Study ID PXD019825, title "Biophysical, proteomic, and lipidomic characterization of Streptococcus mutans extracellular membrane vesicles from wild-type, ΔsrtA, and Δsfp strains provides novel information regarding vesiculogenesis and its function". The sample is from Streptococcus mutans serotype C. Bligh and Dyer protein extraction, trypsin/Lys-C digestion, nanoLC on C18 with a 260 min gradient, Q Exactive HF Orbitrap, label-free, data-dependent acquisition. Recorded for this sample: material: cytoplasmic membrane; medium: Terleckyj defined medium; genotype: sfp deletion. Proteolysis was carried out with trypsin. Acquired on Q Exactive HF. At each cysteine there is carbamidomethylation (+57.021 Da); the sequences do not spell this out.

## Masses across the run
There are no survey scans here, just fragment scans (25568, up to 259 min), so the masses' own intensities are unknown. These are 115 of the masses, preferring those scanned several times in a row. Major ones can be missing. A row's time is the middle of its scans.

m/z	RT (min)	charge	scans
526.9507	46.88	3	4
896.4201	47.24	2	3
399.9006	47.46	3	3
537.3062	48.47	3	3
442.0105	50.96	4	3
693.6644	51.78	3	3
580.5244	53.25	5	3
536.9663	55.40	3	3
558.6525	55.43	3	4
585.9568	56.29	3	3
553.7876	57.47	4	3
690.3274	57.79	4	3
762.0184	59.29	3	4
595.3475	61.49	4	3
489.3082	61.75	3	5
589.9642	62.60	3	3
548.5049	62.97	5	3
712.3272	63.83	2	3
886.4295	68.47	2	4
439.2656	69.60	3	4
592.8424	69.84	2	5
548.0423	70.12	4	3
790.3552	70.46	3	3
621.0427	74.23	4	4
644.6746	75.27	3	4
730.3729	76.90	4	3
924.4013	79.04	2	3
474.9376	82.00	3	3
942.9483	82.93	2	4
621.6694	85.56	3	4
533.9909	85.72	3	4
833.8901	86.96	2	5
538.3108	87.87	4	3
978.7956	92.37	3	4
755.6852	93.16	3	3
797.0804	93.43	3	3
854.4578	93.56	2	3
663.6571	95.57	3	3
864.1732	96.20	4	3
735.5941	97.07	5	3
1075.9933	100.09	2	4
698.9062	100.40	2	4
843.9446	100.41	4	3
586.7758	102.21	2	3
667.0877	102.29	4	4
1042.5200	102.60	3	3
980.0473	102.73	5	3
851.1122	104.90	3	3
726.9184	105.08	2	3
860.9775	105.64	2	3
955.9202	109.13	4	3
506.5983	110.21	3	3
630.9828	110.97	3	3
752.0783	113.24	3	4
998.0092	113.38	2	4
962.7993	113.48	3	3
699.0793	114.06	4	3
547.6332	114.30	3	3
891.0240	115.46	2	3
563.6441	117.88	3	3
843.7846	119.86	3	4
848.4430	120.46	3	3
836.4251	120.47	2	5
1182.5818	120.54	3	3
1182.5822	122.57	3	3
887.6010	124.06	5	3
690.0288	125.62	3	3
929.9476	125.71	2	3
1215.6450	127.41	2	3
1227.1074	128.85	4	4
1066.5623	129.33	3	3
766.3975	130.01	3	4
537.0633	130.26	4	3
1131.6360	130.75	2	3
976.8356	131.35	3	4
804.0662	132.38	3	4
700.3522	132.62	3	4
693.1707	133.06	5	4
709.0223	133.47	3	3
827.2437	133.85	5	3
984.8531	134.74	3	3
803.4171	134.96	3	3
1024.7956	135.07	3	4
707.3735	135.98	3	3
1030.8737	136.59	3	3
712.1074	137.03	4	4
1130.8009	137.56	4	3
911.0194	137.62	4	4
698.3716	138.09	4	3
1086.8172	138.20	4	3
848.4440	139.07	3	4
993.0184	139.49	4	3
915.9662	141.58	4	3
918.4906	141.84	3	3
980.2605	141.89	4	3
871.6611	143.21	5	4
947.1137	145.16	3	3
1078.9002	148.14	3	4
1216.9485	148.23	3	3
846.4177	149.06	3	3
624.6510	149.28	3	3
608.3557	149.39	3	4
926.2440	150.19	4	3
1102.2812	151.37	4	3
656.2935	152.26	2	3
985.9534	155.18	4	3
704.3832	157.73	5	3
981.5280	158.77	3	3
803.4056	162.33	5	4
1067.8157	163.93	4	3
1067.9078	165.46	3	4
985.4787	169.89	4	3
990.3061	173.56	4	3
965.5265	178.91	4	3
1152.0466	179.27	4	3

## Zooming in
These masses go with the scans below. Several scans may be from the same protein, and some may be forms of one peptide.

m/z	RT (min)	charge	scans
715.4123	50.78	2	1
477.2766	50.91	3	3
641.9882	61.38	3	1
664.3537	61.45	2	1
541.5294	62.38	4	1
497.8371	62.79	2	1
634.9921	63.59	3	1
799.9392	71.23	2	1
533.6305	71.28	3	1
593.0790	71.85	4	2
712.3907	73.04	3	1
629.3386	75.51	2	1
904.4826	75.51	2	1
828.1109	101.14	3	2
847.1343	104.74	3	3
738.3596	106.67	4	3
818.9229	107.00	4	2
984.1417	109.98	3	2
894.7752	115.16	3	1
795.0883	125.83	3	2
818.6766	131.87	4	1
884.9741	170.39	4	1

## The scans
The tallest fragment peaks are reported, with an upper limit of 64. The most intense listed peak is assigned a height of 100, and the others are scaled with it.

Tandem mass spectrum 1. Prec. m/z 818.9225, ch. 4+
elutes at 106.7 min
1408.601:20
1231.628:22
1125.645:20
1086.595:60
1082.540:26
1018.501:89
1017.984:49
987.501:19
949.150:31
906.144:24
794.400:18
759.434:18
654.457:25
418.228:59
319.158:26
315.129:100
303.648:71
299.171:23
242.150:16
Peptide: GEQLEAAINALKN(+0.98)GEVLLVENTRFEDVDGK
Match probability: 30%
Next best: GEQLEAAINALKNGEVLLVEN(+0.98)TRFEDVDGK (confidence 5%); another sequence or form (confidence 65%)
From: Phosphoglycerate kinase (pgk, Q8DVV2), if the peptide is right
Fragment ions (top candidate): 242.150 [int. QL], 299.171 [int. AIN], 315.129 [b3], 319.158 [y3], 418.228 [y4], 794.400 [b8-H2O], 906.144 [y25(3+)], 949.150 [y26(3+)], 1017.984 [y18(2+)]

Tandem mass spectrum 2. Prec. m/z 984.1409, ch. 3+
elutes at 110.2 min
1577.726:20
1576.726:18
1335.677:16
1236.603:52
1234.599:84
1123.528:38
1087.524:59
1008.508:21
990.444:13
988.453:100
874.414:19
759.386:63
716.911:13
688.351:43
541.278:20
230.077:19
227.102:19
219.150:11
Peptide: NDPELGKYWASLGDGIFVNDAFGTAHR
Match probability: 90%
Next best: nothing close
From: Phosphoglycerate kinase (pgk, Q8DVV2)
Fragment ions: 227.102 [int. PE], 230.077 [b2], 541.278 [y5], 688.351 [y6], 759.386 [y7], 874.414 [y8], 988.453 [y9], 1087.524 [y10], 1123.528 [b21-NH3(2+)], 1234.599 [y11], 1576.726 [y15], 1577.726 [y15 13C]

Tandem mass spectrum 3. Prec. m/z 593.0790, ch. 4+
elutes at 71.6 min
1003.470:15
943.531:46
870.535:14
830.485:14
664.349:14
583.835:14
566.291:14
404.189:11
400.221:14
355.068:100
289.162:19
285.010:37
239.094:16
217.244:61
Peptide: VLVRVDFNVPVKDGVITNDNR
Match probability: 90%
Next best: nothing close
From: Phosphoglycerate kinase (pgk, Q8DVV2)
Fragment ions: 289.162 [y2], 400.221 [int. VKDG], 404.189 [y3], 566.291 [y10(2+)], 664.349 [y12(2+)], 943.531 [b8], 1003.470 [y9]

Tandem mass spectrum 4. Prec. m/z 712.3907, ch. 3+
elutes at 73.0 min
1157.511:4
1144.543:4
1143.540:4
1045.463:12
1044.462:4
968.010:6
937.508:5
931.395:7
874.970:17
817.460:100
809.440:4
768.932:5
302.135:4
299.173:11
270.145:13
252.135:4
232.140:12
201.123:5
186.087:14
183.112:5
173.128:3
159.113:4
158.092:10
Peptide: LSSVDPNLQNIPVRLEQGR
Match probability: 90%
Next best: nothing close
From: DNA polymerase I (polI, Q8DVZ5)
Fragment ions: 158.092 [y1-NH3], 173.128 [a2], 183.112 [b2-H2O], 186.087 [int. QG], 201.123 [b2], 232.140 [y2], 270.145 [b3-H2O], 302.135 [int. SVD], 768.932 [y13(2+)], 817.460 [y14(2+)], 874.970 [y15(2+)]

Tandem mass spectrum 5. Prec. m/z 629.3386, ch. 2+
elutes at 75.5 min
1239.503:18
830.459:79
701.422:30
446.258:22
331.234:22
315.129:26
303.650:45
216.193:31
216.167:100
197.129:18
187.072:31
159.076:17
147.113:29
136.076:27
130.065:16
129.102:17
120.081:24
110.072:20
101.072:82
Peptide: GEQLEAAIN(+0.98)ALK
Match probability: 98%
Next best: nothing close
From: Phosphoglycerate kinase (pgk, Q8DVV2)
Fragment ions: 101.072 [imm. Q], 129.102 [y1-H2O], 147.113 [y1], 159.076 [a2], 187.072 [b2], 315.129 [b3], 331.234 [y3], 446.258 [y4], 701.422 [y7], 830.459 [y8]

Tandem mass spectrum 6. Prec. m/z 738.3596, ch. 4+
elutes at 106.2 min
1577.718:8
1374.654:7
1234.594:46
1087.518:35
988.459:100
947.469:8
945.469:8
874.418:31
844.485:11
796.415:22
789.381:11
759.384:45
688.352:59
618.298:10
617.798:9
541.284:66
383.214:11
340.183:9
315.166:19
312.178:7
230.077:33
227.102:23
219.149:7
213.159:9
The same neutral mass as scan 2, in a different charge state, but 4 min earlier. The peaks in common include that scan's b2, y5, y6, y7, y8, y9, y10 and y11.
Peptide: NDPELGKYWASLGDGIFVNDAFGTAHR
Match probability: 90%
Next best: nothing close
From: Phosphoglycerate kinase (pgk, Q8DVV2)
Fragment ions: 227.102 [int. PE], 230.077 [b2], 312.178 [y2], 383.214 [y3], 541.284 [y5], 617.798 [y11(2+)], 618.298 [y11(2+) 13C], 688.352 [y6], 759.384 [y7], 874.418 [y8], 988.459 [y9], 1087.518 [y10], 1234.594 [y11], 1374.654 [b12]

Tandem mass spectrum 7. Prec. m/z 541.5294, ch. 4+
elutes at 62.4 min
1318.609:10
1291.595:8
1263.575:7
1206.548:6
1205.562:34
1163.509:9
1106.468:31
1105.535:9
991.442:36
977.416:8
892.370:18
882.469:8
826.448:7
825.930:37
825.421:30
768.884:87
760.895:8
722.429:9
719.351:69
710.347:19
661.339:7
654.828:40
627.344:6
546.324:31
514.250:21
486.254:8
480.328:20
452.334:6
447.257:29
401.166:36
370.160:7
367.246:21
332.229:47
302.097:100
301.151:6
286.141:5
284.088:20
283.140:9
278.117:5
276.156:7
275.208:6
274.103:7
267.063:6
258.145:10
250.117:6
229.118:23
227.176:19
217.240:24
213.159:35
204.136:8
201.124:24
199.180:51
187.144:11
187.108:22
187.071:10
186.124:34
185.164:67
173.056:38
Peptide: N(+0.98)GEVLLVENTRFEDVDGKK
Match probability: 98%
Next best: nothing close
From: Phosphoglycerate kinase (pgk, Q8DVV2)
Fragment ions: 173.056 [b2], 185.164 [int. VL-CO], 186.124 [int. GK], 187.071 [int. GE], 199.180 [int. LL-CO], 201.124 [int. EV-CO], 213.159 [int. VL], 227.176 [int. LL], 229.118 [int. EV], 274.103 [a3], 275.208 [y2], 284.088 [b3-H2O], 286.141 [int. GEV], 301.151 [int. DGK], 302.097 [b3], 332.229 [y3], 401.166 [b4], 447.257 [y4], 486.254 [a5], 514.250 [b5], 546.324 [y5], 654.828 [y11(2+)], 710.347 [y12-H2O(2+)], 719.351 [y12(2+)], 768.884 [y13(2+)], 825.421 [y14(2+)], 825.930 [y14(2+) 13C]

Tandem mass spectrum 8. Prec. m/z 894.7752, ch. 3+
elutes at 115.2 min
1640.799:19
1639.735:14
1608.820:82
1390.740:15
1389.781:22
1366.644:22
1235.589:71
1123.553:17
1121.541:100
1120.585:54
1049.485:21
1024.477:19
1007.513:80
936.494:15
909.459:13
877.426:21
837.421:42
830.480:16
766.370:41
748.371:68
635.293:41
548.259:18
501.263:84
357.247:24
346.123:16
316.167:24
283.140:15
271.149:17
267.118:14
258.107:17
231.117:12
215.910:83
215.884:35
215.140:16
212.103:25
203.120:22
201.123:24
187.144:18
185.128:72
Peptide: LAMVGISEELFEKNPFELSGGQMR
Match probability: 90%
Next best: nothing close
From: Energy-coupling factor transporter ATP-binding protein EcfA2 (ecfA2, Q8DRS0)
Fragment ions: 185.128 [b2], 316.167 [b3], 346.123 [int. SEE], 548.259 [y5], 635.293 [y6], 748.371 [y7], 877.426 [y8], 1024.477 [y9], 1049.485 [y18(2+)], 1121.541 [y10], 1235.589 [y11]

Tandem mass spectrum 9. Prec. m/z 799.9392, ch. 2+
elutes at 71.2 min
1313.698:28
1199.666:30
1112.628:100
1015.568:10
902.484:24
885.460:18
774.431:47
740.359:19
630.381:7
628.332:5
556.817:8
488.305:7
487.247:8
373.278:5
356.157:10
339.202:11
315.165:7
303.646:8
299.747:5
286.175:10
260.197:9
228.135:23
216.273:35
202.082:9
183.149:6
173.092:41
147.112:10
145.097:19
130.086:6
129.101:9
Peptide: TAINSPIQGSAADILK
Match probability: 99%
Next best: nothing close
From: DNA polymerase I (polI, Q8DVZ5)
Fragment ions: 129.101 [y1-H2O], 130.086 [y1-NH3], 145.097 [a2], 147.112 [y1], 173.092 [b2], 202.082 [int. NS], 228.135 [int. IN], 260.197 [y2], 286.175 [b3], 315.165 [int. INS], 339.202 [int. PIQ], 373.278 [y3], 487.247 [b5], 488.305 [y4], 556.817 [y11(2+)], 630.381 [y6], 774.431 [y8], 885.460 [y9-NH3], 902.484 [y9], 1015.568 [y10], 1112.628 [y11], 1199.666 [y12], 1313.698 [y13]

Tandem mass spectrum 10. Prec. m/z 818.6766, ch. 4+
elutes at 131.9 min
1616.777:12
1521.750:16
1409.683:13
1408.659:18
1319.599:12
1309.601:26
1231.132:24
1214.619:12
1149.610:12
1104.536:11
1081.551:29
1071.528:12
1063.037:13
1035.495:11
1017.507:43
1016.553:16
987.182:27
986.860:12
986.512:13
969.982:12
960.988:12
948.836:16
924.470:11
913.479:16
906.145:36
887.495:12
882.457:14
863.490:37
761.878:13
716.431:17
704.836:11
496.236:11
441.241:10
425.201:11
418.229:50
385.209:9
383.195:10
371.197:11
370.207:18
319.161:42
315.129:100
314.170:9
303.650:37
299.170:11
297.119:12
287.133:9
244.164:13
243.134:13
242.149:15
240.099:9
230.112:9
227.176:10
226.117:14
Peptide: GEQLEAAINALKNGEVLLVENTRFEDVDGK
Match probability: 90%
Next best: nothing close
From: Phosphoglycerate kinase (pgk, Q8DVV2)
Fragment ions: 287.133 [a3], 297.119 [b3-H2O], 299.170 [int. AIN], 314.170 [int. LEA], 315.129 [b3], 319.161 [y3], 370.207 [int. AAIN], 385.209 [int. LEAA], 418.229 [y4], 704.836 [y12(2+)], 948.836 [y26(3+)], 986.512 [y27(3+)], 1017.507 [y18(2+)], 1081.551 [y19(2+)], 1309.601 [y11], 1408.659 [y12], 1521.750 [y13]

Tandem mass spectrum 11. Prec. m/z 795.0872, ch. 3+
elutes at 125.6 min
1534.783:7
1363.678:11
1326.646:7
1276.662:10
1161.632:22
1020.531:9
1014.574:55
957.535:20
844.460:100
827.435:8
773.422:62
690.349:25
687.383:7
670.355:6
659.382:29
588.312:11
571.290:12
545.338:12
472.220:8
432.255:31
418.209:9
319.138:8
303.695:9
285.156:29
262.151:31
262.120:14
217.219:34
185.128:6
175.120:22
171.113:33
Peptide: AVNFGVVYGISDFGLANNLGISR
Match probability: 99%
Next best: nothing close
From: DNA polymerase I (polI, Q8DVZ5)
Fragment ions: 171.113 [b2], 175.120 [y1], 185.128 [int. LA], 262.120 [int. NF], 262.151 [y2], 285.156 [b3], 319.138 [int. NFG], 418.209 [int. VNFG], 432.255 [y4], 472.220 [b5-NH3], 545.338 [y5], 571.290 [b6-NH3], 588.312 [b6], 659.382 [y6], 670.355 [b7-NH3], 687.383 [b7], 773.422 [y7], 827.435 [y8-NH3], 844.460 [y8], 957.535 [y9], 1014.574 [y10], 1020.531 [b10], 1161.632 [y11], 1276.662 [y12], 1363.678 [y13]

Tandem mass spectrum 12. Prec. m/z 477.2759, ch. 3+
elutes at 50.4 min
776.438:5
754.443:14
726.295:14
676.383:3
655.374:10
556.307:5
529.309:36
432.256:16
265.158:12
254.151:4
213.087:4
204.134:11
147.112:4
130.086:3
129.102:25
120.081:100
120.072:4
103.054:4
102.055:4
Peptide: KLGQEVVFPGVTR
Match probability: 90%
Next best: nothing close
From: a variant or close relative of Phosphoglycerate kinase (pgk, Q8DVV2)
Fragment ions: 102.055 [imm. E], 120.081 [imm. F], 254.151 [int. PGV], 265.158 [y5(2+)], 432.256 [y4], 529.309 [y5], 556.307 [b5], 655.374 [b6], 676.383 [y6], 754.443 [b7]

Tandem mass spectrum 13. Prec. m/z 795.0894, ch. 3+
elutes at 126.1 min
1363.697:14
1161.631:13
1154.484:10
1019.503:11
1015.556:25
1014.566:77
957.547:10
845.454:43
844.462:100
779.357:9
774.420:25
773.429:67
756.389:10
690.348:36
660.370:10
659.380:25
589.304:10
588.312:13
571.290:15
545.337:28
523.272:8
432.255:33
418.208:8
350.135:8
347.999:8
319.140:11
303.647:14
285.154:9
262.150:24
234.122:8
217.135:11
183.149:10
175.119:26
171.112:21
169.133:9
Same precursor as scan 11. Shared peaks include that scan's y5, y6, y7, y8, y9, y10, y11 and y13.
Peptide: AVNFGVVYGISDFGLANNLGISR
Match probability: 90%
Next best: nothing close
From: DNA polymerase I (polI, Q8DVZ5)
Fragment ions: 171.112 [b2], 175.119 [y1], 262.150 [y2], 285.154 [b3], 319.140 [int. NFG], 350.135 [int. SDF], 418.208 [int. VNFG], 432.255 [y4], 545.337 [y5], 571.290 [b6-NH3], 588.312 [b6], 659.380 [y6], 756.389 [y7-NH3], 773.429 [y7], 844.462 [y8], 957.547 [y9], 1014.566 [y10], 1161.631 [y11], 1363.697 [y13]

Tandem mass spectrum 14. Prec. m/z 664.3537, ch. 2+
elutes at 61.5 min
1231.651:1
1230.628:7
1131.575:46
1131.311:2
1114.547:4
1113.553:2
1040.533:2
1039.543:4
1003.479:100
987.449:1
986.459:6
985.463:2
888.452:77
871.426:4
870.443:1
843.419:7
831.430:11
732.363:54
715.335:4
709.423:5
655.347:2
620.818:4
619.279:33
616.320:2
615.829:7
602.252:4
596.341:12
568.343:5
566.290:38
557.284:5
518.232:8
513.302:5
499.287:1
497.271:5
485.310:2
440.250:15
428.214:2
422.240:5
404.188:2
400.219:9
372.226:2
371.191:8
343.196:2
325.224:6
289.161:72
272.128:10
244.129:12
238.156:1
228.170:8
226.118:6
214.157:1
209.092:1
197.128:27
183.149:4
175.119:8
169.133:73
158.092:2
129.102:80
Against scan 3, the neutral mass is about 1041.59 Da lighter. The peaks in common include scan 3's y2, y3, y9 and y10(2+).
Peptide: PVKDGVITNDNR
Match probability: 99%
Next best: nothing close
From: Phosphoglycerate kinase (pgk, Q8DVV2)
Fragment ions: 158.092 [y1-NH3], 169.133 [a2], 175.119 [y1], 197.128 [b2], 228.170 [int. VK], 244.129 [int. KD], 289.161 [y2], 325.224 [b3], 343.196 [int. VKD], 400.219 [int. VKDG], 404.188 [y3], 422.240 [b4-H2O], 440.250 [b4], 497.271 [b5], 518.232 [y4], 557.284 [y10-H2O(2+)], 566.290 [y10(2+)], 568.343 [a6], 596.341 [b6], 602.252 [y5-NH3], 615.829 [y11(2+)], 619.279 [y5], 655.347 [precursor-H2O(2+)], 709.423 [b7], 715.335 [y6-NH3], 732.363 [y6], 831.430 [y7], 870.443 [y8-H2O], 871.426 [y8-NH3], 888.452 [y8], 985.463 [y9-H2O], 986.459 [y9-NH3], 1003.479 [y9], 1039.543 [b10], 1113.553 [y10-H2O], 1114.547 [y10-NH3], 1131.575 [y10]

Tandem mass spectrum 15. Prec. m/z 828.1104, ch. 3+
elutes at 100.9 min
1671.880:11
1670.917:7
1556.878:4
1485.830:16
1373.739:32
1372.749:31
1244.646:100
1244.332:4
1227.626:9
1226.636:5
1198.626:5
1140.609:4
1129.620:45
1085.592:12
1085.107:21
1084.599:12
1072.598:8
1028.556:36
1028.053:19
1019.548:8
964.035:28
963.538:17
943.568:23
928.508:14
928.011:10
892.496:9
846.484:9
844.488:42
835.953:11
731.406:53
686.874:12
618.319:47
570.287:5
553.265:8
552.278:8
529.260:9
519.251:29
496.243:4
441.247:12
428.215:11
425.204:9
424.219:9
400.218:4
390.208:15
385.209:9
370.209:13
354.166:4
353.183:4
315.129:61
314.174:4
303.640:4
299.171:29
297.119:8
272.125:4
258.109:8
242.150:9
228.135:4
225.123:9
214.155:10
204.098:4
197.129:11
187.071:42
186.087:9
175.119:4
Compared with scan 5, the neutral mass is about 1224.65 Da heavier. The peaks in common include that scan's b2 and b3. Moved by the same mass: that scan's y4 to 1670.917 (y15 here).
Peptide: GEQLEAAINALKN(+0.98)GEVLLVENTR
Match probability: 99%
Next best: nothing close
From: Phosphoglycerate kinase (pgk, Q8DVV2)
Fragment ions: 175.119 [y1], 186.087 [int. NA], 187.071 [b2], 214.155 [int. QL-CO], 228.135 [int. IN], 242.150 [int. QL], 258.109 [int. EQ], 272.125 [int. EAA], 297.119 [b3-H2O], 299.171 [int. AIN], 315.129 [b3], 370.209 [int. AAIN], 385.209 [int. LEAA], 390.208 [y3], 400.218 [a4], 428.215 [b4], 519.251 [y4], 618.319 [y5], 686.874 [y12(2+)], 731.406 [y6], 835.953 [y15(2+)], 844.488 [y7], 892.496 [y16(2+)], 928.011 [y17(2+)], 928.508 [y17(2+) 13C], 943.568 [y8], 963.538 [y18(2+)], 964.035 [y18(2+) 13C], 1019.548 [y19-NH3(2+)], 1028.053 [y19(2+)], 1028.556 [y19(2+) 13C], 1072.598 [y9], 1084.599 [y20(2+)], 1085.107 [y20(2+) 13C], 1129.620 [y10], 1226.636 [y11-H2O], 1227.626 [y11-NH3], 1244.646 [y11], 1372.749 [y12], 1485.830 [y13], 1556.878 [y14], 1670.917 [y15]

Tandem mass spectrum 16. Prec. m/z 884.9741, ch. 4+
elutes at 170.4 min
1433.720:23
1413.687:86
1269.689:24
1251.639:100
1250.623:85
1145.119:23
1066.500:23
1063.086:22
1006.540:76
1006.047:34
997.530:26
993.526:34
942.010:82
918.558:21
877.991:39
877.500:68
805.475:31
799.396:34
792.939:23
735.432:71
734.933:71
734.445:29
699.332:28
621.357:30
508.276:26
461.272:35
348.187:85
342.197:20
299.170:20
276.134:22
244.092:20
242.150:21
Peptide: AVAGFLLENEIAYIQEAVDNPVRPFIAILGGSK and a sodium ion in place of a proton (+21.982 Da), position not fixed by the fragments
Match probability: 40%
Next best: another sequence or form (confidence 60%)
From: Phosphoglycerate kinase (pgk, Q8DVV2), if the peptide is right
Fragment ions: 242.150 [b3], 244.092 [int. NE], 276.134 [int. AGF], 299.170 [b4], 348.187 [y4], 461.272 [y5], 734.933 [y14(2+)], 735.432 [y14(2+) 13C], 877.500 [y17(2+)], 942.010 [y18(2+)], 993.526 [y27(3+)], 997.530 [y19-NH3(2+)], 1006.047 [y19(2+)], 1006.540 [y19(2+) 13C], 1066.500 [b10], 1250.623 [b12], 1413.687 [b13]

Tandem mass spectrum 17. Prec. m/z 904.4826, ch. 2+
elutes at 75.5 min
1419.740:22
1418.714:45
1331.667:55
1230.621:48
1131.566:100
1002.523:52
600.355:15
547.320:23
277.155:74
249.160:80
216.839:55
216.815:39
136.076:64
Peptide: YLLSTVENNNISTIAR
Match probability: 90%
Next best: nothing close
From: DNA polymerase I (polI, Q8DVZ5)
Fragment ions: 136.076 [imm. Y], 249.160 [a2], 277.155 [b2], 547.320 [y5], 1002.523 [y9], 1131.566 [y10], 1230.621 [y11], 1331.667 [y12], 1418.714 [y13]

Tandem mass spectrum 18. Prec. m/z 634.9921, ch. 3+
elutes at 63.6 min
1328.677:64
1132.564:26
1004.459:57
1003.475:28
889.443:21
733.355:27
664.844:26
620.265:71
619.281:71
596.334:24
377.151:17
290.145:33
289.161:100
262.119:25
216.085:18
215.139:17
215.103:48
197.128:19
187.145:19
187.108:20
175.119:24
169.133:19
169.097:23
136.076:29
Peptide: VDFNVPVKDGVITNDN(+0.98)R
Match probability: 50%
Next best: VDFNVPVKDGVITN(+0.98)DNR (confidence 45%)
From: Phosphoglycerate kinase (pgk, Q8DVV2)
Fragment ions (top candidate): 169.133 [int. VP-CO], 175.119 [y1], 187.108 [a2], 187.145 [int. IT-CO], 197.128 [int. VP], 215.103 [b2], 215.139 [int. IT], 262.119 [int. FN], 290.145 [y2], 620.265 [y5], 664.844 [y12(2+)], 733.355 [y6], 889.443 [y8], 1004.459 [y9], 1132.564 [y10], 1328.677 [y12]

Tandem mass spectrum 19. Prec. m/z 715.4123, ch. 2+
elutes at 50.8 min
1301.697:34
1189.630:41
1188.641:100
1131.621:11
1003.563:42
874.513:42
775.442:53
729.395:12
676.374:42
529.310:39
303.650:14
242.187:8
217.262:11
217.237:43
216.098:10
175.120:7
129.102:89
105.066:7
Peptide: KLGQEVVFPGVTR
Match probability: 99%
Next best: nothing close
From: a variant or close relative of Phosphoglycerate kinase (pgk, Q8DVV2)
Fragment ions: 175.120 [y1], 242.187 [b2], 529.310 [y5], 676.374 [y6], 775.442 [y7], 874.513 [y8], 1003.563 [y9], 1131.621 [y10], 1188.641 [y11], 1301.697 [y12]

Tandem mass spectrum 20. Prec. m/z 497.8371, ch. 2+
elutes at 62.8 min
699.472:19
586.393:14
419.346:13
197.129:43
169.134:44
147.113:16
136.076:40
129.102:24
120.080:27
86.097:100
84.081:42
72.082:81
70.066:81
Peptide: VPVILVINK
Match probability: 99%
Next best: nothing close
From: GTPase Era (era, P37214)
Fragment ions: 70.066 [imm. P], 72.082 [imm. V], 84.081 [imm. K-NH3], 86.097 [imm. L/I], 129.102 [y1-H2O], 147.113 [y1], 169.134 [a2], 197.129 [b2], 586.393 [y5], 699.472 [y6]

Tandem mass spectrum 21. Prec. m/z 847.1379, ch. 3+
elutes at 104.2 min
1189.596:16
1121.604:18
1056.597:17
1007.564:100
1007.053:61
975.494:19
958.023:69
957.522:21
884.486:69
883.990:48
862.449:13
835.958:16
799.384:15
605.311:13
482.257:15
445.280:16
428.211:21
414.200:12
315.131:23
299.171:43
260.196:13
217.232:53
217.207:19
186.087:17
Peptide: LGQEVVFPGVTRGEQLEAAINALK
Match probability: 90%
Next best: nothing close
From: a variant or close relative of Phosphoglycerate kinase (pgk, Q8DVV2)
Fragment ions: 260.196 [y2], 299.171 [b3], 315.131 [int. GQE], 414.200 [int. GQEV], 428.211 [b4], 445.280 [y4], 883.990 [y17(2+)], 884.486 [y17(2+) 13C], 957.522 [y18(2+)], 1007.053 [y19(2+)], 1056.597 [y20(2+)]

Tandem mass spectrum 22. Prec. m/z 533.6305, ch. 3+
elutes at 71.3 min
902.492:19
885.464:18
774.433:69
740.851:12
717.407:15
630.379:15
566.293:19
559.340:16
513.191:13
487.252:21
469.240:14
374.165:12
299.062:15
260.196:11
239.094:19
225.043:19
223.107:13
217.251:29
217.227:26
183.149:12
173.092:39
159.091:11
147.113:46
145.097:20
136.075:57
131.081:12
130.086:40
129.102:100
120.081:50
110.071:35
The same neutral mass as scan 9, in a different charge state and at about the same time. Recurring here: that scan's b2, b5, y1, y2, y6, y8 and y9.
Peptide: TAINSPIQGSAADILK
Match probability: 99%
Next best: nothing close
From: DNA polymerase I (polI, Q8DVZ5)
Fragment ions: 129.102 [y1-H2O], 130.086 [y1-NH3], 145.097 [a2], 147.113 [y1], 173.092 [b2], 260.196 [y2], 469.240 [b5-H2O], 487.252 [b5], 559.340 [y5], 566.293 [b6-H2O], 630.379 [y6], 717.407 [y7], 774.433 [y8], 885.464 [y9-NH3], 902.492 [y9]

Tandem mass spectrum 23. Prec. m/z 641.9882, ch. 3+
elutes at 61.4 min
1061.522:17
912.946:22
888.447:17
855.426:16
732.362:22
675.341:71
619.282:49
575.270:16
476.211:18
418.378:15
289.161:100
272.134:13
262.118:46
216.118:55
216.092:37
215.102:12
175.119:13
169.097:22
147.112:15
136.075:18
Relative to scan 14, the neutral mass is about 596.25 Da heavier. Recurring here: that scan's y1, y2, y5, y6 and y8.
Peptide: VDFNVPVKDGVITNDNR, carrying a sodium ion in place of a proton (+21.982 Da) at an undetermined site
Match probability: 90%
Next best: nothing close
From: Phosphoglycerate kinase (pgk, Q8DVV2)
Fragment ions: 175.119 [y1], 215.102 [b2], 262.118 [int. FN], 272.134 [y2-NH3], 289.161 [y2], 476.211 [b4], 619.282 [y5], 675.341 [y12(2+)], 732.362 [y6], 855.426 [y15(2+)], 888.447 [y8], 912.946 [y16(2+)]

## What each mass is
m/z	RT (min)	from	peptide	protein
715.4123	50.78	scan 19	KLGQEVVFPGVTR	a variant or close relative of pgk
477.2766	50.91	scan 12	KLGQEVVFPGVTR	a variant or close relative of pgk
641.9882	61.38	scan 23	VDFNVPVKDGVITNDNR and a sodium ion in place of a proton (+21.982 Da), position not fixed by the fragments	pgk
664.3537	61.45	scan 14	PVKDGVITNDNR	pgk
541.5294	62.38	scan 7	N(+0.98)GEVLLVENTRFEDVDGKK	pgk
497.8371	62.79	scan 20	VPVILVINK	era
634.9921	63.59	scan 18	VDFNVPVKDGVITNDN(+0.98)R (site uncertain)	pgk
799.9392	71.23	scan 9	TAINSPIQGSAADILK	polI
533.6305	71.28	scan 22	TAINSPIQGSAADILK	polI
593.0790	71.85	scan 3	VLVRVDFNVPVKDGVITNDNR	pgk
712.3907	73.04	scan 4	LSSVDPNLQNIPVRLEQGR	polI
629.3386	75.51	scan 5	GEQLEAAIN(+0.98)ALK	pgk
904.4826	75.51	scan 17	YLLSTVENNNISTIAR	polI
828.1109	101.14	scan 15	GEQLEAAINALKN(+0.98)GEVLLVENTR	pgk
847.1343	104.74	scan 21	LGQEVVFPGVTRGEQLEAAINALK	a variant or close relative of pgk
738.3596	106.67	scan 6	NDPELGKYWASLGDGIFVNDAFGTAHR	pgk
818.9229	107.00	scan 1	GEQLEAAINALKN(+0.98)GEVLLVENTRFEDVDGK (only a guess)	pgk, if the peptide is right
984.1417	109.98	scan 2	NDPELGKYWASLGDGIFVNDAFGTAHR	pgk
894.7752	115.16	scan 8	LAMVGISEELFEKNPFELSGGQMR	ecfA2
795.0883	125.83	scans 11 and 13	AVNFGVVYGISDFGLANNLGISR	polI
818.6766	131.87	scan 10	GEQLEAAINALKNGEVLLVENTRFEDVDGK	pgk
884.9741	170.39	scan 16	AVAGFLLENEIAYIQEAVDNPVRPFIAILGGSK and a sodium ion in place of a proton (+21.982 Da), position not fixed by the fragments (only a guess)	pgk, if the peptide is right

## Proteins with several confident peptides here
- Scans 2, 3, 5, 6, 7, 10, 12, 14, 15, 18, 19, 21 and 23: 10 peptides of Phosphoglycerate kinase (pgk, Q8DVV2) or of its close relatives. Scans 1 and 16 may belong here too.
- Scans 4, 9, 11, 13, 17 and 22: 4 peptides of DNA polymerase I (polI, Q8DVZ5). These scans cover residues 400-415, 617-635, 709-731 and 792-807 of its 878 residues.